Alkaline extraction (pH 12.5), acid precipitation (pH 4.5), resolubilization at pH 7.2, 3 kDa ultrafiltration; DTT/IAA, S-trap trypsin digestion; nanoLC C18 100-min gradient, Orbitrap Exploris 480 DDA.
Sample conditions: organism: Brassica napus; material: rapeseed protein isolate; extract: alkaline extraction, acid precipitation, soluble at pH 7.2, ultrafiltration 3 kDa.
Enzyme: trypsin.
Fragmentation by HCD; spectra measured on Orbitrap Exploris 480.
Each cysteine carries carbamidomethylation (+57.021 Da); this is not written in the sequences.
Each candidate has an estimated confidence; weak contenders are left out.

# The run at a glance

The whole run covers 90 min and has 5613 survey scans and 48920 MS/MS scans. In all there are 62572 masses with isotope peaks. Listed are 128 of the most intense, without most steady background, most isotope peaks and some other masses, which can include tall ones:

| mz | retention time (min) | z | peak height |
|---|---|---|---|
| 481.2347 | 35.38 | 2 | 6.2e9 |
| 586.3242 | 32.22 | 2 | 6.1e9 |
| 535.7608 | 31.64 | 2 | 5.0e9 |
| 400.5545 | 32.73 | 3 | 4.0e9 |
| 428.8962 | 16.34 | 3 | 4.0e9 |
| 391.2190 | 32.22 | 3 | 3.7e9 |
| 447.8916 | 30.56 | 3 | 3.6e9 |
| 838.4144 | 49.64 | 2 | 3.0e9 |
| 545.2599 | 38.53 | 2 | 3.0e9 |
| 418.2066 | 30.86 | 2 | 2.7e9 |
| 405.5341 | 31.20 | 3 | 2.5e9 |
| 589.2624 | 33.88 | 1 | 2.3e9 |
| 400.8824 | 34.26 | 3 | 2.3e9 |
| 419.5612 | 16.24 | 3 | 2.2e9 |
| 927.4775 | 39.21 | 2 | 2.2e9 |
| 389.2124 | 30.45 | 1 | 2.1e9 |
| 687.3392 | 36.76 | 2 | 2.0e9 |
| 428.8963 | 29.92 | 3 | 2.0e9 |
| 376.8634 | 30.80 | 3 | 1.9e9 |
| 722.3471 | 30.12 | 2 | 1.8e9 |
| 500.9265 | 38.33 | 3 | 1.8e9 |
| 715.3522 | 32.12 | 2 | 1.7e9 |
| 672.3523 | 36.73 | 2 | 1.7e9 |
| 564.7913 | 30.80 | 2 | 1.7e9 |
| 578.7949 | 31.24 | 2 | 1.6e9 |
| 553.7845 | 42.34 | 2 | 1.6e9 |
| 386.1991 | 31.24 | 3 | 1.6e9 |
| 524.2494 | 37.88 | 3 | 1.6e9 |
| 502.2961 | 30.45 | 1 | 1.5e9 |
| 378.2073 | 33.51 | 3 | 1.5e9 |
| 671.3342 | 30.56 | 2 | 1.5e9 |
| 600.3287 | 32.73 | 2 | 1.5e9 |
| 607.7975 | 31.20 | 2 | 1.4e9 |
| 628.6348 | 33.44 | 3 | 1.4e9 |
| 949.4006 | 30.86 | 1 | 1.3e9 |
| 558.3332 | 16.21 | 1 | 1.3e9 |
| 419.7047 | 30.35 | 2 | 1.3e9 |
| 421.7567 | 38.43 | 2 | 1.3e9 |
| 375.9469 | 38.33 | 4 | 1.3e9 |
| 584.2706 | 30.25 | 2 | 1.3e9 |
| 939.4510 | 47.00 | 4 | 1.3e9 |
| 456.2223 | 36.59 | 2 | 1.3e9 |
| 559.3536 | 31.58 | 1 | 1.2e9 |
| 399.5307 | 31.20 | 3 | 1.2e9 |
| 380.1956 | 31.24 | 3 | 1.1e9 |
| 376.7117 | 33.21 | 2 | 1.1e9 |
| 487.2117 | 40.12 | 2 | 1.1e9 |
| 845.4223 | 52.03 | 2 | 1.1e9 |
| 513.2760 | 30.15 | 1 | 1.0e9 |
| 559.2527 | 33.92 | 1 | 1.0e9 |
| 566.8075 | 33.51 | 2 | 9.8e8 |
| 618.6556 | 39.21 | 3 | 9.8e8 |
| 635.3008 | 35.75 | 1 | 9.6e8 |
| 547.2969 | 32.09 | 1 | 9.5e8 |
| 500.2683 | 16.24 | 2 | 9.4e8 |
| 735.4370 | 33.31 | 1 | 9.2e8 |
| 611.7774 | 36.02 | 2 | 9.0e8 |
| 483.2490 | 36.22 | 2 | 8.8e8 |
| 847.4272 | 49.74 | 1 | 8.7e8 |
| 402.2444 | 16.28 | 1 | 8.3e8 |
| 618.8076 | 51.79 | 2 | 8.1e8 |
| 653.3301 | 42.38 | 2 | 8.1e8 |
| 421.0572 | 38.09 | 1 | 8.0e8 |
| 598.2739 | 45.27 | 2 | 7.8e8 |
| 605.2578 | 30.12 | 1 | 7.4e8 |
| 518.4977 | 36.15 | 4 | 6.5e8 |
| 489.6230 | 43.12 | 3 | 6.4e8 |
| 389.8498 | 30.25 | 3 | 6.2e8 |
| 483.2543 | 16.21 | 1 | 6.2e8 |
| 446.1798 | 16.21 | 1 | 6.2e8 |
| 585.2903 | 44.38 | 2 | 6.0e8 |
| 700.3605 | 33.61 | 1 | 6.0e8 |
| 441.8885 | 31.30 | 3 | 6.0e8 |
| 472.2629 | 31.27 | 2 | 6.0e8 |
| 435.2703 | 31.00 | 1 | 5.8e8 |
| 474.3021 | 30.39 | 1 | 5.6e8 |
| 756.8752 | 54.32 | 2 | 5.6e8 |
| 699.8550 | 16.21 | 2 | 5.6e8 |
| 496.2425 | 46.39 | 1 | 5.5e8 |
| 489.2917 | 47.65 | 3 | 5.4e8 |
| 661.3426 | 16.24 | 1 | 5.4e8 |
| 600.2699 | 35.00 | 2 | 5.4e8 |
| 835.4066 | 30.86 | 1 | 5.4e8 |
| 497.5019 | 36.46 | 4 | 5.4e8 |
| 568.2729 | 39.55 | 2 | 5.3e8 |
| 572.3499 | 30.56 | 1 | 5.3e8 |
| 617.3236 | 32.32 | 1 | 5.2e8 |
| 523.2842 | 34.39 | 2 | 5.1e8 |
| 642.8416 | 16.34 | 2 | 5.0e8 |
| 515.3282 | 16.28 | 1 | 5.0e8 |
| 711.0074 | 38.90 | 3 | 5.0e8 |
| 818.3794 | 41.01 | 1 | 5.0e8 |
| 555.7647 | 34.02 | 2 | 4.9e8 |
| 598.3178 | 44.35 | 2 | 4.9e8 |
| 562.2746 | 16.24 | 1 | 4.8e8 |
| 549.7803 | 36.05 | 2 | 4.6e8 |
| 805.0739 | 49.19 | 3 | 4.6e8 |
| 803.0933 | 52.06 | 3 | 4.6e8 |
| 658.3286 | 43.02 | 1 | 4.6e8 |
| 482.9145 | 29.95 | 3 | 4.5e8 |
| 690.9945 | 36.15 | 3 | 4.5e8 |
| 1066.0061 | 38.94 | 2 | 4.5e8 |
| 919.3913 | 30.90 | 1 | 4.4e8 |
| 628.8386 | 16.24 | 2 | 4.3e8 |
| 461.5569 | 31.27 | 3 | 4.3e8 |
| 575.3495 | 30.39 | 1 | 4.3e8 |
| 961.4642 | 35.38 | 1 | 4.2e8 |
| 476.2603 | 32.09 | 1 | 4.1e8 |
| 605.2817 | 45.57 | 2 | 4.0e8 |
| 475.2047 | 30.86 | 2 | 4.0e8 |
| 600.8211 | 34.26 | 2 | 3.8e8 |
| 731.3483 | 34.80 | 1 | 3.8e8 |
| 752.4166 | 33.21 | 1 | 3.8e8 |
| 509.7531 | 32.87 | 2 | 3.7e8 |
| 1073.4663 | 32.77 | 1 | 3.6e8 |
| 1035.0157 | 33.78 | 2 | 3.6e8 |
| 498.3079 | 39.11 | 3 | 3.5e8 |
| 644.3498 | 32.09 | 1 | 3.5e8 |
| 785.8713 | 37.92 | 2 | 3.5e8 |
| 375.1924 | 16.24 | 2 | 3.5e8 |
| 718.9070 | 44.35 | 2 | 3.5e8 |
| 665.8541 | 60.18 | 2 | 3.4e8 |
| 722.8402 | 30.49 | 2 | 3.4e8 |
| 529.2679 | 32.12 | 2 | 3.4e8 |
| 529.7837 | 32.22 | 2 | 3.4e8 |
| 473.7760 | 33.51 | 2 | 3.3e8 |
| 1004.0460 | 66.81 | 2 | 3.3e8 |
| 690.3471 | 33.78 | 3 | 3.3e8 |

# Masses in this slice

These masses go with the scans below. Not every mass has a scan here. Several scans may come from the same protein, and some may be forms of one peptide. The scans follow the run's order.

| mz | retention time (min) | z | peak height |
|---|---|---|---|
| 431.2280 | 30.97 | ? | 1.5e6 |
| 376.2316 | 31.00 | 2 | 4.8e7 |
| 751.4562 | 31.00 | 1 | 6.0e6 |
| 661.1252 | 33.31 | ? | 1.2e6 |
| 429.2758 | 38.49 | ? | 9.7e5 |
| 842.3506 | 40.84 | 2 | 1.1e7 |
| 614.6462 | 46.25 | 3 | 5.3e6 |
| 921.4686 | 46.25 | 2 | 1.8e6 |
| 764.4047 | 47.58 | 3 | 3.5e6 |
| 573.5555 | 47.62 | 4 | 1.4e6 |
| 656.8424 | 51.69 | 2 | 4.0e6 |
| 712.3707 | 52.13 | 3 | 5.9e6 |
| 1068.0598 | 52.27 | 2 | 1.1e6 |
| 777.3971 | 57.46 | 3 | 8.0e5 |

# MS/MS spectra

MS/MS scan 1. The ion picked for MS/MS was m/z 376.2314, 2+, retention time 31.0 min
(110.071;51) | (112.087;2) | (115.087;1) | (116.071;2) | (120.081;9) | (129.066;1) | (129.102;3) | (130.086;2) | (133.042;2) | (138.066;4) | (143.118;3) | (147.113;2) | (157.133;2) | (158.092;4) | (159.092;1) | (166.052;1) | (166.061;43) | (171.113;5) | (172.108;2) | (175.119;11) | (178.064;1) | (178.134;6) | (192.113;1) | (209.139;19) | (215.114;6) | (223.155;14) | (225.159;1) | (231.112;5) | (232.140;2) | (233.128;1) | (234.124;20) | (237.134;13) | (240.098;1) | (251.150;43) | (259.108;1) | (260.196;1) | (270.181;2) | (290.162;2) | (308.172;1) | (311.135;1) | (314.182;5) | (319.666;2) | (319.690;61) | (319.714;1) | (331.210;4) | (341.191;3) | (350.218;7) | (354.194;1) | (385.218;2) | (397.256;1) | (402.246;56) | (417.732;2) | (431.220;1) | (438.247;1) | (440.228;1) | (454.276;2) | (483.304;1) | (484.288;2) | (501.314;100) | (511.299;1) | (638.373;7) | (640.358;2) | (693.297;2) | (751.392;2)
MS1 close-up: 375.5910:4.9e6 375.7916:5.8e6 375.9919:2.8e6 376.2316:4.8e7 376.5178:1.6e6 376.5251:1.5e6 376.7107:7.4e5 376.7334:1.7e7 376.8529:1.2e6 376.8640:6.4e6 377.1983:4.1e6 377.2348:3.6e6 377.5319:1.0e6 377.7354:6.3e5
Interpretation: IHVAVGR (99%)
Protein: Jacalin-type lectin domain-containing protein (HID58_070512, A0ABQ7YZ06)
Peak assignments: y5 = 501.314 | y6²⁺ = 319.690 | y4 = 402.246 | imm H = 110.071 | b2 = 251.150 | internal-HV-CO = 209.139 | a2 = 223.155 | internal-HV = 237.134 | y1 = 175.119 | y6 = 638.373 | b3 = 350.218 | y2-NH3 = 215.114 | y3-NH3 = 314.182 | internal-VA = 171.113 | y3 = 331.210 | y1-NH3 = 158.092 | internal-VA-CO = 143.118 | y5-NH3 = 484.288 | y2 = 232.140 | imm R-NH3 = 112.087 | y4-NH3 = 385.218 | internal-VAV = 270.181 | internal-HVA = 308.172

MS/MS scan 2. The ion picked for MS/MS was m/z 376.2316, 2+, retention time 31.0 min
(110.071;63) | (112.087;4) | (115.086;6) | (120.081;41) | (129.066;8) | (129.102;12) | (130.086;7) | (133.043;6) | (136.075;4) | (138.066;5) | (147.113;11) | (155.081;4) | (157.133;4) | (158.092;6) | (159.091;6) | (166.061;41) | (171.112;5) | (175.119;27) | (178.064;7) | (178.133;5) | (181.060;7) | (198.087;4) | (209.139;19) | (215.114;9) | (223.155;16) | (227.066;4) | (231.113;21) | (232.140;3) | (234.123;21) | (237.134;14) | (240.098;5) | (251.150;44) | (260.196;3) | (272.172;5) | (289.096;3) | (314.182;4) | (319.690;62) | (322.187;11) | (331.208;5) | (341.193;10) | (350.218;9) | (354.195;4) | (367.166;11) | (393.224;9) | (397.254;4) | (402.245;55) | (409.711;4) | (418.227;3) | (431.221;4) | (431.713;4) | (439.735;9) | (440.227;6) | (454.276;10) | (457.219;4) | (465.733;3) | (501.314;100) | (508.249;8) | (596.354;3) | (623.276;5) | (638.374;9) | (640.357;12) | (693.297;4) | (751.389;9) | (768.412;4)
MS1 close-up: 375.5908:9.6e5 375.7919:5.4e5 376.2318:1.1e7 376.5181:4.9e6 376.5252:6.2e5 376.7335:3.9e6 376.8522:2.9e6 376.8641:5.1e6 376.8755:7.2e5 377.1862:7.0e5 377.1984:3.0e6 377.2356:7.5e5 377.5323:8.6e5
Same precursor as scan 1 and at about the same time. Shared peaks include that scan's b3, y1, y2, y3, y4, y5, y6 and y6²⁺.
Interpretation: IHVAVGR (99%)
Protein: Jacalin-type lectin domain-containing protein (HID58_070512, A0ABQ7YZ06)
Peak assignments: y5 = 501.314 | imm H = 110.071 | y6²⁺ = 319.690 | y4 = 402.245 | b2 = 251.150 | y1 = 175.119 | internal-HV-CO = 209.139 | a2 = 223.155 | internal-HV = 237.134 | y2-NH3 = 215.114 | y6 = 638.374 | b3 = 350.218 | y1-NH3 = 158.092 | y3 = 331.208 | internal-VA = 171.112 | y3-NH3 = 314.182 | imm R-NH3 = 112.087 | y2 = 232.140

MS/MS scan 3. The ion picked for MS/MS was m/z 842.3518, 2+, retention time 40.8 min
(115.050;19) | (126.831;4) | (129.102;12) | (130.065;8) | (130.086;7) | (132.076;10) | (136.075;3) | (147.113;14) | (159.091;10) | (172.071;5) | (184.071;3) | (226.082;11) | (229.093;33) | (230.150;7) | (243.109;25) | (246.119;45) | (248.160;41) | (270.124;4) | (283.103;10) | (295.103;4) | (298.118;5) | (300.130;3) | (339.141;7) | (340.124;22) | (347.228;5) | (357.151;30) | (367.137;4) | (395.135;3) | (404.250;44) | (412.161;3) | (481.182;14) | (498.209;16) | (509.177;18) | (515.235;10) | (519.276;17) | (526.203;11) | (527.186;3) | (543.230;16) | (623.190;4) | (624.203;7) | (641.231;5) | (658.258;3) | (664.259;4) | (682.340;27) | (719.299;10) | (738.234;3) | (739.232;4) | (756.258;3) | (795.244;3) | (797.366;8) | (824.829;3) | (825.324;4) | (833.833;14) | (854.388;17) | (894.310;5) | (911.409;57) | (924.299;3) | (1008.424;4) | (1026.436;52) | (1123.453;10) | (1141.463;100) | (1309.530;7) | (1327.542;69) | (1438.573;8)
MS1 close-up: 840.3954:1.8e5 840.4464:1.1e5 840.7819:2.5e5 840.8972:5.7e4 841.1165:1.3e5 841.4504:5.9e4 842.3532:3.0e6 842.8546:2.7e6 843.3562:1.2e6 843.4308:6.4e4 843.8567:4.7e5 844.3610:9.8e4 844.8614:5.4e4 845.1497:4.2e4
Interpretation: GGNQWDDGGDYDGVTK (99%)
Protein: Jacalin-type lectin domain-containing protein (HID58_070512, A0ABQ7YZ06)
Peak assignments: y11 = 1141.463 | y12 = 1327.542 | y9 = 911.409 | y10 = 1026.436 | y4 = 404.250 | y2 = 248.160 | b3 = 229.093 | b4 = 357.151 | y6 = 682.340 | internal-NQ = 243.109 | b4-NH3 = 340.124 | b2 = 115.050 | y5 = 519.276 | y8 = 854.388 | b5 = 543.230 | prec-NH3²⁺ = 833.833 | y1 = 147.113 | y1-H2O = 129.102 | b5-NH3 = 526.203 | imm W = 159.091 | y13-H2O²⁺ = 719.299 | a5 = 515.235 | y11-H2O = 1123.453 | y7 = 797.366 | y13-NH3 = 1438.573 | b4-H2O = 339.141 | y2-H2O = 230.150 | y12-H2O = 1309.530 | y1-NH3 = 130.086 | b6-NH3 = 641.231 | internal-GN = 172.071 | y3 = 347.228 | y10-H2O = 1008.424 | imm Y = 136.075 | b7-NH3 = 756.258 | internal-GNQ = 300.130 | b6 = 658.258

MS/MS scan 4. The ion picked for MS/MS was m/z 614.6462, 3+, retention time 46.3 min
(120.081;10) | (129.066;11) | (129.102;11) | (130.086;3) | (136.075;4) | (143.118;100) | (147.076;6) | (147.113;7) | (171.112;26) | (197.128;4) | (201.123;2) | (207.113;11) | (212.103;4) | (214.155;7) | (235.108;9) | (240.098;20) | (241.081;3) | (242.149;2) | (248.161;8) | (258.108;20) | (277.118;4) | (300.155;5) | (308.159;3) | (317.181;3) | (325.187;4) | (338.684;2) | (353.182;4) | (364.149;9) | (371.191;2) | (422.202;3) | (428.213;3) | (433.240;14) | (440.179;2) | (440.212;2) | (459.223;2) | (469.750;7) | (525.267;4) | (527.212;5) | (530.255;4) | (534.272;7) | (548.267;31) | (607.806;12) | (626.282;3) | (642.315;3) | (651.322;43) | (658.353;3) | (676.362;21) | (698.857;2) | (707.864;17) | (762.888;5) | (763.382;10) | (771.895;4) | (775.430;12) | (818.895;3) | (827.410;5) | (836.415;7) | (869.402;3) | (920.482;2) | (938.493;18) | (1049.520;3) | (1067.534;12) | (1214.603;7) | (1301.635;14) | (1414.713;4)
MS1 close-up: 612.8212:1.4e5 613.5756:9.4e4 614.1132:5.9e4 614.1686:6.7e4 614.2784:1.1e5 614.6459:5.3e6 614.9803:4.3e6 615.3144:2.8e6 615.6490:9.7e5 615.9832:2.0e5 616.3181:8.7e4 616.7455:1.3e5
Interpretation: GIEQISFEYVKN[+0.9840]GQTK (99%)
Protein: Jacalin-type lectin domain-containing protein (HID58_070512, A0ABQ7YZ06)
Peak assignments: a2 = 143.118 | y11²⁺ = 651.322 | y5 = 548.267 | b2 = 171.112 | y6 = 676.362 | internal-EQ-H2O = 240.098 | internal-EQ = 258.108 | y8 = 938.493 | y12²⁺ = 707.864 | y11 = 1301.635 | y4 = 433.240 | y9 = 1067.534 | y7 = 775.430 | y10²⁺ = 607.806 | internal-SF-CO = 207.113 | y1-H2O = 129.102 | y13-NH3²⁺ = 763.382 | imm F = 120.081 | internal-SFE = 364.149 | internal-SF = 235.108 | y2 = 248.161 | internal-QI-CO = 214.155 | y10 = 1214.603 | y9²⁺ = 534.272 | y1 = 147.113 | y8²⁺ = 469.750 | y14²⁺ = 836.415 | y13-H2O²⁺ = 762.888 | y14-H2O²⁺ = 827.410 | internal-SFEY = 527.212 | b3 = 300.155 | y5-H2O = 530.255 | y9-H2O²⁺ = 525.267 | internal-FE = 277.118 | imm Y = 136.075 | internal-IEQ-H2O = 353.182 | y13²⁺ = 771.895 | y12 = 1414.713 | y11-H2O²⁺ = 642.315 | y1-NH3 = 130.086 | y6-H2O = 658.353 | y9-H2O = 1049.520 | b4 = 428.213 | internal-IEQ = 371.191 | y8-H2O = 920.482 | y12-H2O²⁺ = 698.857 | internal-QI = 242.149 | internal-FEY = 440.179 | internal-IS = 201.123 | y6²⁺ = 338.684

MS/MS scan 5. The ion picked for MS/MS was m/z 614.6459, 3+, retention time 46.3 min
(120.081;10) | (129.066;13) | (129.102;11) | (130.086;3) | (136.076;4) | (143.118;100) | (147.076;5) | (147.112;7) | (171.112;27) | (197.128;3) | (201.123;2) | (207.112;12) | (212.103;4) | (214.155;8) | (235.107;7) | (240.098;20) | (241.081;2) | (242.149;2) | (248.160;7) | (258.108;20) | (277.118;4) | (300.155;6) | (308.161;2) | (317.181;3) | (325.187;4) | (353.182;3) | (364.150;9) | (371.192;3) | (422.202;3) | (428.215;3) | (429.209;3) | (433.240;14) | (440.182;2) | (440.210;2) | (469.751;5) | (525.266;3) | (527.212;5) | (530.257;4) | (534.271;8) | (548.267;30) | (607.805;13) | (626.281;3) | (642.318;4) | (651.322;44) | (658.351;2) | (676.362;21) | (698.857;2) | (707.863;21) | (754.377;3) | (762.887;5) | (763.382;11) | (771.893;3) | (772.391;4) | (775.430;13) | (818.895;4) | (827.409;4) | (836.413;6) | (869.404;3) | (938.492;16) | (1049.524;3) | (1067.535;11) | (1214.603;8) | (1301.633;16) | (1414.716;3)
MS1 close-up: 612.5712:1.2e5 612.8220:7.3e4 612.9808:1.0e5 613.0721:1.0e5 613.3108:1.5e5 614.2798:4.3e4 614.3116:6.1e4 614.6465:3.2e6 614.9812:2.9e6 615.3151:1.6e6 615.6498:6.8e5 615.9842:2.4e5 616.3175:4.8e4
The same precursor as scan 4 and at about the same time. Recurring here: scan 4's y10, y10²⁺, y11, y11²⁺, y12, y12²⁺, y13²⁺ and y14²⁺.
Interpretation: GIEQISFEYVKN[+0.9840]GQTK (99%)
Protein: Jacalin-type lectin domain-containing protein (HID58_070512, A0ABQ7YZ06)
Peak assignments: a2 = 143.118 | y11²⁺ = 651.322 | y5 = 548.267 | b2 = 171.112 | y6 = 676.362 | y12²⁺ = 707.863 | internal-EQ-H2O = 240.098 | internal-EQ = 258.108 | y8 = 938.492 | y11 = 1301.633 | y4 = 433.240 | y10²⁺ = 607.805 | y7 = 775.430 | internal-SF-CO = 207.112 | y13-NH3²⁺ = 763.382 | y9 = 1067.535 | y1-H2O = 129.102 | imm F = 120.081 | internal-SFE = 364.150 | y9²⁺ = 534.271 | internal-QI-CO = 214.155 | y10 = 1214.603 | y1 = 147.112 | y2 = 248.160 | internal-SF = 235.107 | y14²⁺ = 836.413 | b3 = 300.155 | internal-SFEY = 527.212 | y13-H2O²⁺ = 762.887 | y8²⁺ = 469.751 | y14-H2O²⁺ = 827.409 | y5-H2O = 530.257 | y11-H2O²⁺ = 642.318 | internal-FE = 277.118 | y13²⁺ 13C = 772.391 | imm Y = 136.076 | y13²⁺ = 771.893 | y1-NH3 = 130.086 | y12 = 1414.716 | internal-IEQ-H2O = 353.182 | y9-H2O = 1049.524 | internal-IEQ = 371.192 | y9-H2O²⁺ = 525.266 | b4 = 428.215 | internal-KN[+0.9840]GQ = 429.209 | y12-H2O²⁺ = 698.857 | y6-H2O = 658.351 | internal-FEY = 440.182 | internal-QI = 242.149 | internal-IS = 201.123

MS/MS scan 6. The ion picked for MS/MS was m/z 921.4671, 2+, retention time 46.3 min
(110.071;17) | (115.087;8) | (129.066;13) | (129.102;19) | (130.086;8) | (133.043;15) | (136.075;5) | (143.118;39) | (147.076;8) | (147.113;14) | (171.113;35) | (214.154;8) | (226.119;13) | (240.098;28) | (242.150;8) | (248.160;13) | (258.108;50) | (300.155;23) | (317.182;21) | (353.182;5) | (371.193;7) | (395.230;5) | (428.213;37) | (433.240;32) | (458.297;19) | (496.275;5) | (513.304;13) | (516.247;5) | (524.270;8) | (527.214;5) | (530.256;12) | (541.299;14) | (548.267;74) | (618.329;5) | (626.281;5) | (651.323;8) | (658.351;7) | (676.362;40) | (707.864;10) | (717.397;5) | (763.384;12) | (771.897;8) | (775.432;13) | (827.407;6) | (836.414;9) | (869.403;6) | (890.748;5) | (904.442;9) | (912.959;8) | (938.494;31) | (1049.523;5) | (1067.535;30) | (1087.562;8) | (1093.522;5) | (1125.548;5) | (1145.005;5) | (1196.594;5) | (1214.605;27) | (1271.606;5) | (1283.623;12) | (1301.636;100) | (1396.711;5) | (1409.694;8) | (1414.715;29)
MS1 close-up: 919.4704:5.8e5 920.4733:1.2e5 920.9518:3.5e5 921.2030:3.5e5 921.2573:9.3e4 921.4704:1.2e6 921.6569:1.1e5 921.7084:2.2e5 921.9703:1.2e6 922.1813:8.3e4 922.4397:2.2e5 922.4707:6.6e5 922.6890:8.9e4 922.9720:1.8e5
Same neutral mass as scan 4, at another charge and at about the same time. Shared peaks include that scan's y9, y10, y11, y11²⁺, y12, y12²⁺, y13²⁺ and y14²⁺.
Interpretation: GIEQISFEYVKN[+0.9840]GQTK (99%)
Protein: Jacalin-type lectin domain-containing protein (HID58_070512, A0ABQ7YZ06)
Peak assignments: y11 = 1301.636 | y5 = 548.267 | internal-EQ = 258.108 | y6 = 676.362 | a2 = 143.118 | b4 = 428.213 | b2 = 171.113 | y4 = 433.240 | y8 = 938.494 | y9 = 1067.535 | y12 = 1414.715 | internal-EQ-H2O = 240.098 | y10 = 1214.605 | b3 = 300.155 | y1-H2O = 129.102 | b5 = 541.299 | y1 = 147.113 | y2 = 248.160 | a5 = 513.304 | y7 = 775.432 | y5-H2O = 530.256 | y13-NH3²⁺ = 763.384 | y11-H2O = 1283.623 | y12²⁺ = 707.864 | b8 = 904.442 | y14²⁺ = 836.414 | y1-NH3 = 130.086 | b12 = 1409.694 | y13²⁺ = 771.897 | prec-NH3²⁺ = 912.959 | internal-QI-CO = 214.154 | y11²⁺ = 651.323 | b5-NH3 = 524.270 | internal-QI = 242.150 | internal-IEQ = 371.193 | y6-H2O = 658.351 | y14-H2O²⁺ = 827.407 | imm Y = 136.075 | internal-IEQ-H2O = 353.182 | internal-SFEY = 527.214 | y9-H2O = 1049.523 | y10-H2O = 1196.594 | y12-H2O = 1396.711

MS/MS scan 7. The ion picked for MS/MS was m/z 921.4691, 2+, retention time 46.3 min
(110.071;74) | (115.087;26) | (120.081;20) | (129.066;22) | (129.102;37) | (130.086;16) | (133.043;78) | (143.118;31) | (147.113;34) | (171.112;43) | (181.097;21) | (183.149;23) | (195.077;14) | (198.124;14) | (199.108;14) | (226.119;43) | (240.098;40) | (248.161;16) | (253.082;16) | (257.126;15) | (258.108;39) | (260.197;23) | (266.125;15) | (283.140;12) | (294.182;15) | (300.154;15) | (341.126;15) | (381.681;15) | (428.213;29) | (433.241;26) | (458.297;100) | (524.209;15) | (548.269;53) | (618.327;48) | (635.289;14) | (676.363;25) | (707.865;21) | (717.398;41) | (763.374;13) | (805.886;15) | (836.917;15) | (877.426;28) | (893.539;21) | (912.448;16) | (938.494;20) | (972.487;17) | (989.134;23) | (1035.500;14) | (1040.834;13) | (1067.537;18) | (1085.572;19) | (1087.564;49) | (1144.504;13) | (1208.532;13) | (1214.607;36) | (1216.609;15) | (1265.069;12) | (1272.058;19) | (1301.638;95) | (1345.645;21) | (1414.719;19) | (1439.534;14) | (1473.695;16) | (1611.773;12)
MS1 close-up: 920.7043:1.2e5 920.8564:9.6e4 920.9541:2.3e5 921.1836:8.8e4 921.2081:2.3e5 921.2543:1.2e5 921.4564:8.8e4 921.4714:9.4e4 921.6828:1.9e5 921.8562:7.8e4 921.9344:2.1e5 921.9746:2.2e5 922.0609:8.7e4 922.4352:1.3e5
Same precursor as scan 6 and at about the same time. The peaks in common include that scan's y5, y6, y8, y9, y10, y11, y12 and y12²⁺.
Interpretation: GIEQISFEYVKN[+0.9840]GQTK (99%)
Protein: Jacalin-type lectin domain-containing protein (HID58_070512, A0ABQ7YZ06)
Peak assignments: y11 = 1301.638 | y5 = 548.269 | b2 = 171.112 | y1-H2O = 129.102 | y10 = 1214.607 | y1 = 147.113 | a2 = 143.118 | b4 = 428.213 | y4 = 433.241 | y6 = 676.363 | y12²⁺ = 707.865 | y8 = 938.494 | imm F = 120.081 | y12 = 1414.719 | y9 = 1067.537 | y2 = 248.161 | y1-NH3 = 130.086 | b3 = 300.154 | y13-NH3²⁺ = 763.374

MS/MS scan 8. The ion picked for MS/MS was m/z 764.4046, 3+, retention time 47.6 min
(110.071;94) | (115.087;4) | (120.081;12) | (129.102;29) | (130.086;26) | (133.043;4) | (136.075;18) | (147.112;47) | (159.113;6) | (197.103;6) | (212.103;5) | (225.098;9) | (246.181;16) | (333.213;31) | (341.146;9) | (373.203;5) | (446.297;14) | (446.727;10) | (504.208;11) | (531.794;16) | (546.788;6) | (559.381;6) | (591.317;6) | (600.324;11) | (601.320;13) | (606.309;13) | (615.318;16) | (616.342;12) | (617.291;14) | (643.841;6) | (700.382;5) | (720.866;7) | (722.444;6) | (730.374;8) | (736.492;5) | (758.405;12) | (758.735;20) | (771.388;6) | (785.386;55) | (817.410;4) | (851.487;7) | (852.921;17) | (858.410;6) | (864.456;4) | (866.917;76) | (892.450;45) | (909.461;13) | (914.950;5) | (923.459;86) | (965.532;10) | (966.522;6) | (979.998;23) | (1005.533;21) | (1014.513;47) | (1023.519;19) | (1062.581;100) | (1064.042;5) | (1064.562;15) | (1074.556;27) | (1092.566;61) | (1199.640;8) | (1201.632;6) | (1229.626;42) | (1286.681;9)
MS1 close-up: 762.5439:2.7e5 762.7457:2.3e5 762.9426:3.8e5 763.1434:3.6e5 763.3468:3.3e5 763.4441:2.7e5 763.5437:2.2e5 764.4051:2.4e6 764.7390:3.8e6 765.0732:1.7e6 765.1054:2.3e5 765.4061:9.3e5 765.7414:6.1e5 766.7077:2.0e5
Interpretation: RSTIGTFEISHPNEYLISVK (99%)
Protein: Jacalin-type lectin domain-containing protein (HID58_070512, A0ABQ7YZ06)
Peak assignments: y9 = 1062.581 | imm H = 110.071 | b16²⁺ = 923.459 | b15²⁺ = 866.917 | b10 = 1092.566 | b14²⁺ = 785.386 | y1 = 147.112 | b18-H2O²⁺ = 1014.513 | b8 = 892.450 | b11 = 1229.626 | y3 = 333.213 | y1-H2O = 129.102 | b10-H2O = 1074.556 | y1-NH3 = 130.086 | b17²⁺ = 979.998 | b9 = 1005.533 | prec-NH3³⁺ = 758.735 | b18²⁺ = 1023.519 | imm Y = 136.075 | b11²⁺ = 615.318 | y2 = 246.181 | y9²⁺ = 531.794 | internal-PNEYL = 617.291 | y4 = 446.297 | b11-H2O²⁺ = 606.309 | imm F = 120.081 | prec-H2O³⁺ = 758.405 | b6 = 616.342 | y10²⁺ = 600.324 | internal-PNEY = 504.208 | y8 = 965.532 | b8²⁺ = 446.727 | internal-PNE = 341.146 | internal-SH = 225.098 | y11 = 1286.681 | y10 = 1199.640 | internal-PNEYLI = 730.374 | b13²⁺ = 720.866 | y7 = 851.487 | y5 = 559.381 | a11 = 1201.632 | y11²⁺ = 643.841 | y6 = 722.444 | internal-SH-CO = 197.103 | b10²⁺ = 546.788 | y10-H2O²⁺ = 591.317 | b15-NH3²⁺ = 858.410 | b19-H2O²⁺ = 1064.042 | b16-NH3²⁺ = 914.950 | y12²⁺ = 700.382 | b7-H2O²⁺ = 373.203 | internal-PN = 212.103 | a8 = 864.456

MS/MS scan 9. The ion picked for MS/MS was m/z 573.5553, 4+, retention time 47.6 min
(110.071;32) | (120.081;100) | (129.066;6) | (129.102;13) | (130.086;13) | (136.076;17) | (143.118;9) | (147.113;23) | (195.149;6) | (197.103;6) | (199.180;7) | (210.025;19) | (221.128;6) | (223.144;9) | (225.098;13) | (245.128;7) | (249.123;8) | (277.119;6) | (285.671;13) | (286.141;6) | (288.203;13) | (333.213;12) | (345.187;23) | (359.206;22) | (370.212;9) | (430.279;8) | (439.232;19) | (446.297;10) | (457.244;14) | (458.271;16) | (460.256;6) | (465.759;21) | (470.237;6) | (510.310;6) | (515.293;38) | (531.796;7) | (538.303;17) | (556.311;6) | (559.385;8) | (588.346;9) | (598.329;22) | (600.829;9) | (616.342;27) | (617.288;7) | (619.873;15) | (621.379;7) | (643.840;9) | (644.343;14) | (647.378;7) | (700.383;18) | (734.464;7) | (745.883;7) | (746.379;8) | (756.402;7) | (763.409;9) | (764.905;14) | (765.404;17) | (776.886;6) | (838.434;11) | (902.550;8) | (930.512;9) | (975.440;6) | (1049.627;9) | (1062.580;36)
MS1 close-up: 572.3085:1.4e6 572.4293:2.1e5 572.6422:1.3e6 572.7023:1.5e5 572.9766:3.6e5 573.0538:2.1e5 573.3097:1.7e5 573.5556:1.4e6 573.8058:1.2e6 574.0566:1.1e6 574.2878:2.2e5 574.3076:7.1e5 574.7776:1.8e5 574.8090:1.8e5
The same neutral mass as scan 8, in a different charge state and at about the same time. Recurring here: that scan's y1, y3, y4, y5, y9, y9²⁺, y11²⁺ and y12²⁺.
Interpretation: RSTIGTFEISHPNEYLISVK (99%)
Protein: Jacalin-type lectin domain-containing protein (HID58_070512, A0ABQ7YZ06)
Peak assignments: imm F = 120.081 | b5 = 515.293 | y9 = 1062.580 | imm H = 110.071 | b6 = 616.342 | y1 = 147.113 | b3 = 345.187 | b6-H2O = 598.329 | y12²⁺ = 700.383 | y13²⁺ 13C = 765.404 | imm Y = 136.076 | b4 = 458.271 | y13²⁺ = 764.905 | internal-SH = 225.098 | y1-H2O = 129.102 | y1-NH3 = 130.086 | y3 = 333.213 | y14²⁺ = 838.434 | y4 = 446.297 | b7 = 763.409 | y11²⁺ = 643.840 | a6 = 588.346 | internal-TF = 249.123 | y5 = 559.385 | a4 = 430.279 | b7-NH3 = 746.379 | y9²⁺ = 531.796 | internal-PNEYL = 617.288 | internal-SH-CO = 197.103 | internal-FE = 277.119 | b4-NH3²⁺ = 221.128

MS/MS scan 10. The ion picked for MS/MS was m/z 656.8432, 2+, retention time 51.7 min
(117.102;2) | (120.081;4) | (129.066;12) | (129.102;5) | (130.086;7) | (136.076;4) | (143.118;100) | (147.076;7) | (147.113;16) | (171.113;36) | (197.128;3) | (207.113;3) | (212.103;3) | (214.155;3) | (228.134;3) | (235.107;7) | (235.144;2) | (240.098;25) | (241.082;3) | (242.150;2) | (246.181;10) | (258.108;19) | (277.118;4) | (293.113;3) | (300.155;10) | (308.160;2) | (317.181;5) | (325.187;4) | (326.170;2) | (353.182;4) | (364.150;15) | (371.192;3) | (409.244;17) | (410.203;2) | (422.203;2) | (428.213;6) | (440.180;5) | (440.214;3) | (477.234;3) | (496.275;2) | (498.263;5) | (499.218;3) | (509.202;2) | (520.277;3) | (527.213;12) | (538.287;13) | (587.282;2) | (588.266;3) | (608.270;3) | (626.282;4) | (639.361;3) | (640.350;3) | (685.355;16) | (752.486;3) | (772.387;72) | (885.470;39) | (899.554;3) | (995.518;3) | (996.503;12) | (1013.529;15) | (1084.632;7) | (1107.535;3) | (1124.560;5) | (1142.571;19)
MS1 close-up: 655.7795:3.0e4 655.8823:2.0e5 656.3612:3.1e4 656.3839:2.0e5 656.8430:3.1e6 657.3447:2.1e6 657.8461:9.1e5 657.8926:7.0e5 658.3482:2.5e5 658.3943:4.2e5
Compared with scan 5, this peptide measures about 529.24 Da lighter. The peaks in common include that scan's b2, b3, b4 and y1. Shifted by that mass: scan 5's y7 to 246.181 (y2 here), y8 to 409.244 (y3 here), y9 to 538.287 (y4 here), y10 to 685.355 (y5 here), y11 to 772.387 (y6 here).
Interpretation: GIEQISFEYVK (99%)
Protein: Jacalin-type lectin domain-containing protein (HID58_070512, A0ABQ7YZ06)
Peak assignments: a2 = 143.118 | y6 = 772.387 | y7 = 885.470 | b2 = 171.113 | internal-EQ-H2O = 240.098 | internal-EQ = 258.108 | y9 = 1142.571 | y3 = 409.244 | y5 = 685.355 | y1 = 147.113 | y8 = 1013.529 | internal-SFE = 364.150 | y4 = 538.287 | y8-NH3 = 996.503 | internal-SFEY = 527.213 | y2 = 246.181 | b3 = 300.155 | y1-NH3 = 130.086 | internal-SF = 235.107 | b4 = 428.213 | y8-H2O²⁺ = 498.263 | y1-H2O = 129.102 | y9-H2O = 1124.560 | internal-FEY = 440.180 | imm F = 120.081 | internal-FE = 277.118 | internal-IEQ-H2O = 353.182 | imm Y = 136.076 | internal-SF-CO = 207.113 | internal-QI-CO = 214.155 | internal-EY = 293.113 | y8-H2O = 995.518 | internal-IEQ = 371.192 | internal-ISFE = 477.234 | y4-H2O = 520.277 | b4-H2O = 410.203 | internal-QI = 242.150

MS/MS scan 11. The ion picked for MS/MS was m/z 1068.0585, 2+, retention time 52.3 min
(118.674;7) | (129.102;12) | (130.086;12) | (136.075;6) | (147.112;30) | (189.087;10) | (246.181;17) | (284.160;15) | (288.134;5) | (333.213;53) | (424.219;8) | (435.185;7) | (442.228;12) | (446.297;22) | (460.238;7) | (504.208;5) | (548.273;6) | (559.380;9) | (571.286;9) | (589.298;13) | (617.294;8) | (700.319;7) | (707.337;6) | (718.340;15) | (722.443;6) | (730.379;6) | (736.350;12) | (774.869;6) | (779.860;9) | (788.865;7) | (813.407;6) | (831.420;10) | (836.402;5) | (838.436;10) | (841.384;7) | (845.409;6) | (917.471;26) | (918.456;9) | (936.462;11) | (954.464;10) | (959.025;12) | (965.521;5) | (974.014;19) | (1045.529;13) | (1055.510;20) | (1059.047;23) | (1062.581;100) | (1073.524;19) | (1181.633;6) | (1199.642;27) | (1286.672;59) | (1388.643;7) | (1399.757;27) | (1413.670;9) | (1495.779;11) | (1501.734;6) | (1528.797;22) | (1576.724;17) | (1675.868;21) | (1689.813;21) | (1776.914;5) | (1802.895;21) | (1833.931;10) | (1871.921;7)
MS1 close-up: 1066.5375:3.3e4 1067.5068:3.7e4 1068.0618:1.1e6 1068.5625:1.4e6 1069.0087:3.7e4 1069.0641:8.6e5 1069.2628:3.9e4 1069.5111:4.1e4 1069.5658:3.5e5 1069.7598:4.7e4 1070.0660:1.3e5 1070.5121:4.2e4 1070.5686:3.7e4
Compared with scan 8, this peptide measures about 156.09 Da lighter. Shared peaks include scan 8's y3, y4, y5, y6, y8, y9, y10 and y11. Shifted by that mass, divided by the ion's charge: scan 8's b8 to 736.350 (b7 here), b10 to 936.462 (b9 here), b11 to 1073.524 (b10 here), b14²⁺ to 707.337 (b13²⁺ here), b15²⁺ to 788.865 (b14²⁺ here).
Interpretation: STIGTFEISHPNEYLISVK (99%)
Protein: Jacalin-type lectin domain-containing protein (HID58_070512, A0ABQ7YZ06)
Peak assignments: y9 = 1062.581 | y11 = 1286.672 | y3 = 333.213 | y1 = 147.112 | y10 = 1199.642 | y12 = 1399.757 | y16²⁺ = 917.471 | prec-H2O²⁺ = 1059.047 | y13 = 1528.797 | y4 = 446.297 | b15 = 1689.813 | y14 = 1675.868 | b16 = 1802.895 | b10-H2O = 1055.510 | y17²⁺ = 974.014 | b10 = 1073.524 | y2 = 246.181 | b14 = 1576.724 | b3-H2O = 284.160 | b7-H2O = 718.340 | b6-H2O = 589.298 | a10 = 1045.529 | b5-H2O = 442.228 | b7 = 736.350 | y1-H2O = 129.102 | y1-NH3 = 130.086 | b9 = 936.462 | y14²⁺ = 838.436 | y16 = 1833.931 | b8-H2O = 831.420 | b2 = 189.087 | y5 = 559.380 | b13 = 1413.670 | b9-H2O = 918.456 | b14-H2O²⁺ = 779.860 | internal-PNEYL = 617.294 | b14²⁺ = 788.865 | internal-GTFE = 435.185 | b5 = 460.238 | b17-H2O = 1871.921 | internal-PNEYLI = 730.379 | y10-H2O = 1181.633 | b13²⁺ = 707.337 | y6 = 722.443 | b15²⁺ = 845.409 | imm Y = 136.075 | y8 = 965.521 | b15-H2O²⁺ = 836.402 | internal-PNEY = 504.208 | y15 = 1776.914

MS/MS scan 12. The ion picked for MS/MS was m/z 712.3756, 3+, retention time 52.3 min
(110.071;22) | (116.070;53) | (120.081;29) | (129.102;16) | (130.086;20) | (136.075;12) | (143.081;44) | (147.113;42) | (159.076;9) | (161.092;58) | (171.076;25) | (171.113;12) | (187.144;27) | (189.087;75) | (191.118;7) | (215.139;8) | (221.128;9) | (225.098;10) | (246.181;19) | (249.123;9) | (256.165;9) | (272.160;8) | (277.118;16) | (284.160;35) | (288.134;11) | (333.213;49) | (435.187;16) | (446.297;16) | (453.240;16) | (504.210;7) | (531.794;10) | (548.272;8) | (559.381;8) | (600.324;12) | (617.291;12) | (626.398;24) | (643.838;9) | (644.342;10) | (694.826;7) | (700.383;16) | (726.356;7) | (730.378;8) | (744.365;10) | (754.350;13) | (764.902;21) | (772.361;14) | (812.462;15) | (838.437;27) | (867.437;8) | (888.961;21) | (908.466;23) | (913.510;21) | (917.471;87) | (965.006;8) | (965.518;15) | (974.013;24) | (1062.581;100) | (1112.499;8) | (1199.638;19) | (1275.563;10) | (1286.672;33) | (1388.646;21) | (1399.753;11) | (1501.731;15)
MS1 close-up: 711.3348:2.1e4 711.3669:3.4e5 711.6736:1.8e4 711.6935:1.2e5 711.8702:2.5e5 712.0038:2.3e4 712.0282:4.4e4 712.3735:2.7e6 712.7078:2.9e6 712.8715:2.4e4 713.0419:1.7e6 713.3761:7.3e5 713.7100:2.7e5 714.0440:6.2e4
The same neutral mass as scan 11, at another charge and at about the same time. Shared peaks include scan 11's y5, y9, y10, y11, y12, y14²⁺, y16²⁺ and y17²⁺.
Interpretation: STIGTFEISHPNEYLISVK (99%)
Protein: Jacalin-type lectin domain-containing protein (HID58_070512, A0ABQ7YZ06)
Peak assignments: y9 = 1062.581 | y16²⁺ = 917.471 | b2 = 189.087 | a2 = 161.092 | y3 = 333.213 | y1 = 147.113 | b3-H2O = 284.160 | y11 = 1286.672 | imm F = 120.081 | y14²⁺ = 838.437 | b2-H2O = 171.076 | y17²⁺ = 974.013 | y16-H2O²⁺ = 908.466 | imm H = 110.071 | y15²⁺ = 888.961 | y13²⁺ = 764.902 | y1-NH3 = 130.086 | y2 = 246.181 | y10 = 1199.638 | y1-H2O = 129.102 | internal-GTFE = 435.187 | internal-FE = 277.118 | y12²⁺ = 700.383 | y4 = 446.297 | imm Y = 136.075 | y10²⁺ = 600.324 | internal-PNEYL = 617.291 | internal-IG = 171.113 | y12 = 1399.753 | y9²⁺ = 531.794 | y11²⁺ 13C = 644.342 | internal-SH = 225.098 | y11²⁺ = 643.838 | internal-GT = 159.076 | internal-TF-CO = 221.128 | internal-TF = 249.123 | y5 = 559.381 | internal-PNEYLI = 730.378 | y17-H2O²⁺ = 965.006 | internal-TIG = 272.160 | y4-NH3²⁺ = 215.139 | internal-PNEY = 504.210

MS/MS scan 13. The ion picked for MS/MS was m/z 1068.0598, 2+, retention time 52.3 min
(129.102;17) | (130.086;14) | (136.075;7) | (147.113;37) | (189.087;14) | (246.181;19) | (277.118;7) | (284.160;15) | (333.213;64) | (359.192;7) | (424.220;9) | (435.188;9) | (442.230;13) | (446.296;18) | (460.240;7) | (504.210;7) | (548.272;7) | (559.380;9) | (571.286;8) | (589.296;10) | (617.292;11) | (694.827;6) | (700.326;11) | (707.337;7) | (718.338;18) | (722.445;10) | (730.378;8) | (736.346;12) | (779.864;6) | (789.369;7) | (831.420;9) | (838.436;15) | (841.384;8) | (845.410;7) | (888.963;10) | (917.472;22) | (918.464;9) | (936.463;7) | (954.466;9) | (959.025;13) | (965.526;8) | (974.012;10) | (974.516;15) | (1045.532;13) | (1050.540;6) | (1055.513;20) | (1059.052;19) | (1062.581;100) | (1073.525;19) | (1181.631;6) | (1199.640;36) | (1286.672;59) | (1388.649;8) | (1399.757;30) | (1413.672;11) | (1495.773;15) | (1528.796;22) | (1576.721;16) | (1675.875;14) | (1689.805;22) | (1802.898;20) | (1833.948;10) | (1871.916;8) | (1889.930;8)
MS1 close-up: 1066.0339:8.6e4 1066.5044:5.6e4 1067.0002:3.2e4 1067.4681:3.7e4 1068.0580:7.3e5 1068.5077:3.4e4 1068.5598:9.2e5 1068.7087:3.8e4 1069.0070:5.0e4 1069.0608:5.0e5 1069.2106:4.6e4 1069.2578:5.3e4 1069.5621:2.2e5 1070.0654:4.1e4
The same neutral mass as scan 12, at another charge and at about the same time. The peaks in common include scan 12's y9, y10, y11, y12, y14²⁺, y15²⁺, y16²⁺ and y17²⁺.
Interpretation: STIGTFEISHPNEYLISVK (99%)
Protein: Jacalin-type lectin domain-containing protein (HID58_070512, A0ABQ7YZ06)
Peak assignments: y9 = 1062.581 | y3 = 333.213 | y11 = 1286.672 | y1 = 147.113 | y10 = 1199.640 | y12 = 1399.757 | b15 = 1689.805 | y16²⁺ = 917.472 | y13 = 1528.796 | b10-H2O = 1055.513 | b16 = 1802.898 | prec-H2O²⁺ = 1059.052 | y2 = 246.181 | b10 = 1073.525 | y4 = 446.296 | b7-H2O = 718.338 | y1-H2O = 129.102 | b14 = 1576.721 | b3-H2O = 284.160 | y17²⁺ 13C = 974.516 | y14²⁺ = 838.436 | b2 = 189.087 | y14 = 1675.875 | y1-NH3 = 130.086 | a10 = 1045.532 | b5-H2O = 442.230 | b7 = 736.346 | internal-PNEYL = 617.292 | b13 = 1413.672 | b6-H2O = 589.296 | y6 = 722.445 | y15²⁺ = 888.963 | y17²⁺ = 974.012 | y16 = 1833.948 | b9-H2O = 918.464 | internal-GTFE = 435.188 | b8-H2O = 831.420 | y5 = 559.380 | y8 = 965.526 | b17 = 1889.930 | internal-PNEYLI = 730.378 | b17-H2O = 1871.916 | b15²⁺ = 845.410 | b13²⁺ = 707.337 | b5 = 460.240 | b4 = 359.192 | b9 = 936.463 | imm Y = 136.075 | internal-PNEY = 504.210 | internal-FE = 277.118 | b14-H2O²⁺ = 779.864 | y10-H2O = 1181.631

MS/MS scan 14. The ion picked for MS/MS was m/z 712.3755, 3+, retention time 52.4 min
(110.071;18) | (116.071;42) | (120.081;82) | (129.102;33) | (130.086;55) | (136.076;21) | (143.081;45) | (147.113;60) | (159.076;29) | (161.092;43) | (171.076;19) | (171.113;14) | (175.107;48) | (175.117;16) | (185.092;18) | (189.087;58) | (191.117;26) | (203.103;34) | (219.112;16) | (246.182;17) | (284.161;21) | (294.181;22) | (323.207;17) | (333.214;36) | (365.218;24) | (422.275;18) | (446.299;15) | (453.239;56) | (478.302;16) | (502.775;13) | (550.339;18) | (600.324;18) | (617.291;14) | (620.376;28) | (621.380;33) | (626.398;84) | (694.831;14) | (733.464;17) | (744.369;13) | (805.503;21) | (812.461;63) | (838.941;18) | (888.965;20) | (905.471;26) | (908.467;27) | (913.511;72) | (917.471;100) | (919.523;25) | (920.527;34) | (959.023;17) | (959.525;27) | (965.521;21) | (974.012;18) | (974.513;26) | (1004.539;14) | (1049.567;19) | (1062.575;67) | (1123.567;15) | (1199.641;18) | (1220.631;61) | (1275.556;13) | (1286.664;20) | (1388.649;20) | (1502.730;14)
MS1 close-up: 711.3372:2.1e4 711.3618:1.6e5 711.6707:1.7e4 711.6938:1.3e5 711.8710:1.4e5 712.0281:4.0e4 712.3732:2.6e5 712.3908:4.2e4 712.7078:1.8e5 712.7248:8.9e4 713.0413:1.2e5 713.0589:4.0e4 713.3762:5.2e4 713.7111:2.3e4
Same precursor as scan 12 and at about the same time. The peaks in common include scan 12's y4, y9, y10, y10²⁺, y11, y15²⁺, y16²⁺ and y17²⁺.
Interpretation: STIGTFEISHPNEYLISVK (99%)
Protein: Jacalin-type lectin domain-containing protein (HID58_070512, A0ABQ7YZ06)
Peak assignments: y16²⁺ = 917.471 | imm F = 120.081 | y9 = 1062.575 | y1 = 147.113 | b2 = 189.087 | y1-NH3 = 130.086 | a2 = 161.092 | y3 = 333.214 | y1-H2O = 129.102 | y16-H2O²⁺ = 908.467 | y17²⁺ 13C = 974.513 | imm Y = 136.076 | y8 = 965.521 | b3-H2O = 284.161 | y15²⁺ = 888.965 | y11 = 1286.664 | b2-H2O = 171.076 | y10²⁺ = 600.324 | imm H = 110.071 | y10 = 1199.641 | y17²⁺ = 974.012 | y2 = 246.182 | y4 = 446.299 | internal-PNEYL = 617.291
Another precursor seems to contribute: TTGNEDAIAALAFK, charge 2, m/z 711.37; its peaks: b2 = 203.103 | y2 = 294.181 | y3 = 365.218 | y4 = 478.302 | y6 = 620.376 | y7 = 733.464 | y9 = 919.523

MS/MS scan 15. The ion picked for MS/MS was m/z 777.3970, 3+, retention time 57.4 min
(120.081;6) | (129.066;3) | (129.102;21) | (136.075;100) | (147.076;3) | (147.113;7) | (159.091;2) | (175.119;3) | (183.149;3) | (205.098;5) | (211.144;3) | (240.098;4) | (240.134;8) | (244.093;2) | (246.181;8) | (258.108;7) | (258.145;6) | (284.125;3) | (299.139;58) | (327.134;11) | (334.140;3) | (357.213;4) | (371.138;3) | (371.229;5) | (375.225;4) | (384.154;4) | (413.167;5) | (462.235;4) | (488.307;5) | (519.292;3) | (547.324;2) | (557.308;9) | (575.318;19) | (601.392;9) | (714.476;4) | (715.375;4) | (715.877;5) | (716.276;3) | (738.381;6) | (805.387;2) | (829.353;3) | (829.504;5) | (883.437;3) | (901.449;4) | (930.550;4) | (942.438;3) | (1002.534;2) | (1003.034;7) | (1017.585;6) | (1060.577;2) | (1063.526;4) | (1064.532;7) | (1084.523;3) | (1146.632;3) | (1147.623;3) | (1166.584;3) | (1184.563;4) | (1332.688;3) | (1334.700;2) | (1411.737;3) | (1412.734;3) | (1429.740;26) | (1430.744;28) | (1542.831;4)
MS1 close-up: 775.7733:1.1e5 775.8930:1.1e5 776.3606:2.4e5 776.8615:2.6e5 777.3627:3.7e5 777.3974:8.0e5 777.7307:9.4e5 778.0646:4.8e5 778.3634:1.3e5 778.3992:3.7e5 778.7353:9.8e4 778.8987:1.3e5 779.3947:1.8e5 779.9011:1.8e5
Interpretation: YYGFEKLPGEESTDILLEVK (99%)
Protein: Jacalin-type lectin domain-containing protein (HID58_070512, A0ABQ7YZ06)
Peak assignments: imm Y = 136.075 | a2 = 299.139 | y13 13C = 1430.744 | y13 = 1429.740 | y1-H2O = 129.102 | b2 = 327.134 | y5 = 601.392 | y2 = 246.181 | internal-EK-H2O = 240.134 | y1 = 147.113 | imm F = 120.081 | internal-EK = 258.145 | y9 = 1017.585 | y4 = 488.307 | y13²⁺ 13C = 715.877 | y7 = 829.504 | internal-PGEE = 413.167 | internal-GF = 205.098 | internal-EKL = 371.229 | y6 = 714.476 | b10 = 1184.563 | y8 = 930.550 | b7 = 901.449 | y14 = 1542.831 | y13²⁺ = 715.375 | b3 = 384.154 | y3 = 375.225 | internal-GFEK = 462.235 | y3-H2O = 357.213 | y13-H2O 13C = 1412.734 | y13-H2O = 1411.737 | internal-PGE = 284.125 | internal-GFE = 334.140 | y10 = 1146.632 | internal-LP-CO = 183.149 | b7-H2O = 883.437 | internal-LP = 211.144 | y12 = 1332.688 | y18²⁺ = 1002.534

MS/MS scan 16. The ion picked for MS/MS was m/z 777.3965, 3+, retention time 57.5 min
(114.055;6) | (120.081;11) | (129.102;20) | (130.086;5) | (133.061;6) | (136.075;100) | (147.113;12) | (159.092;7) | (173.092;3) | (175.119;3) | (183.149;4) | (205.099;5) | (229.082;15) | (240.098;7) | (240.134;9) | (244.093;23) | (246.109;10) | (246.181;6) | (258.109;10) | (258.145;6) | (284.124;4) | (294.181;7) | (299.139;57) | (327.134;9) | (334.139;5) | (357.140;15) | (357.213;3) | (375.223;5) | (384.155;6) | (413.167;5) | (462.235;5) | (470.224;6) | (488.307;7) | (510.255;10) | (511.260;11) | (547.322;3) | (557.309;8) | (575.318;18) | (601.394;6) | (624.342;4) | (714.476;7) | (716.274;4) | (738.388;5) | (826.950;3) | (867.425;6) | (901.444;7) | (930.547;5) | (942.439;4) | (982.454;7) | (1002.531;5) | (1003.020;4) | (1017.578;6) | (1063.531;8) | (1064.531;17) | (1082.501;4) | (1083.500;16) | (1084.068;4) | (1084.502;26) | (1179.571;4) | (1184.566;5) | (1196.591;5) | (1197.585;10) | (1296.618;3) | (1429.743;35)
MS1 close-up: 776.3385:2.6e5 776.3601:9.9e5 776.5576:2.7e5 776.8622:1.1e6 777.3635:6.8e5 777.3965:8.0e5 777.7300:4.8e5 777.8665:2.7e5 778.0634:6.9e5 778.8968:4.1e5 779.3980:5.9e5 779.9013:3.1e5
The same precursor as scan 15 and at about the same time. The peaks in common include that scan's y3, y4, y5, y6, y8, y9, y13 and y18²⁺.
Interpretation: YYGFEKLPGEESTDILLEVK (99%)
Protein: Jacalin-type lectin domain-containing protein (HID58_070512, A0ABQ7YZ06)
Peak assignments: imm Y = 136.075 | a2 = 299.139 | y13 = 1429.743 | y1-H2O = 129.102 | y1 = 147.113 | imm F = 120.081 | b2 = 327.134 | internal-EK-H2O = 240.134 | y4 = 488.307 | y6 = 714.476 | b7 = 901.444 | b3 = 384.155 | y2 = 246.181 | y5 = 601.394 | y9 = 1017.578 | internal-EK = 258.145 | y8 = 930.547 | internal-GFE = 334.139 | y18²⁺ = 1002.531 | y1-NH3 = 130.086 | y3 = 375.223 | internal-PGEE = 413.167 | internal-GFEK = 462.235 | b10 = 1184.566 | internal-GF = 205.099 | internal-PGE = 284.124 | y19²⁺ = 1084.068 | y3-H2O = 357.213

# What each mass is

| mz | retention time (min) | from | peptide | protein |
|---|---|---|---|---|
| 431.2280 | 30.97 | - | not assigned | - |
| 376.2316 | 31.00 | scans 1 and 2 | IHVAVGR | Jacalin-type lectin domain-containing protein (A0ABQ7YZ06) |
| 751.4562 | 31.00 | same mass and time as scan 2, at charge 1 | IHVAVGR | Jacalin-type lectin domain-containing protein (A0ABQ7YZ06) |
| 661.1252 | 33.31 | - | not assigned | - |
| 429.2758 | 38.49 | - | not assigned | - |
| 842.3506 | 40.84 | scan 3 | GGNQWDDGGDYDGVTK | Jacalin-type lectin domain-containing protein (A0ABQ7YZ06) |
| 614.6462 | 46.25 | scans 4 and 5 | GIEQISFEYVKN[+0.9840]GQTK | Jacalin-type lectin domain-containing protein (A0ABQ7YZ06) |
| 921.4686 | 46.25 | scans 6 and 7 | GIEQISFEYVKN[+0.9840]GQTK | Jacalin-type lectin domain-containing protein (A0ABQ7YZ06) |
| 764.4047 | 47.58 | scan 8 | RSTIGTFEISHPNEYLISVK | Jacalin-type lectin domain-containing protein (A0ABQ7YZ06) |
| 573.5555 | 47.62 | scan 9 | RSTIGTFEISHPNEYLISVK | Jacalin-type lectin domain-containing protein (A0ABQ7YZ06) |
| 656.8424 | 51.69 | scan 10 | GIEQISFEYVK | Jacalin-type lectin domain-containing protein (A0ABQ7YZ06) |
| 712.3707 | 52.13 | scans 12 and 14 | STIGTFEISHPNEYLISVK | Jacalin-type lectin domain-containing protein (A0ABQ7YZ06) |
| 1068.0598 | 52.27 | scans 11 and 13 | STIGTFEISHPNEYLISVK | Jacalin-type lectin domain-containing protein (A0ABQ7YZ06) |
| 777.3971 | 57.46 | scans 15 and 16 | YYGFEKLPGEESTDILLEVK | Jacalin-type lectin domain-containing protein (A0ABQ7YZ06) |

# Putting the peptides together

- Scans 1, 2, 3, 4, 5, 6, 7, 8, 9, 10, 11, 12, 13, 14, 15 and 16: 7 peptides of Jacalin-type lectin domain-containing protein (HID58_070512, A0ABQ7YZ06). These scans cover residues 819-857, 868-887 and 910-929 of its 956 residues.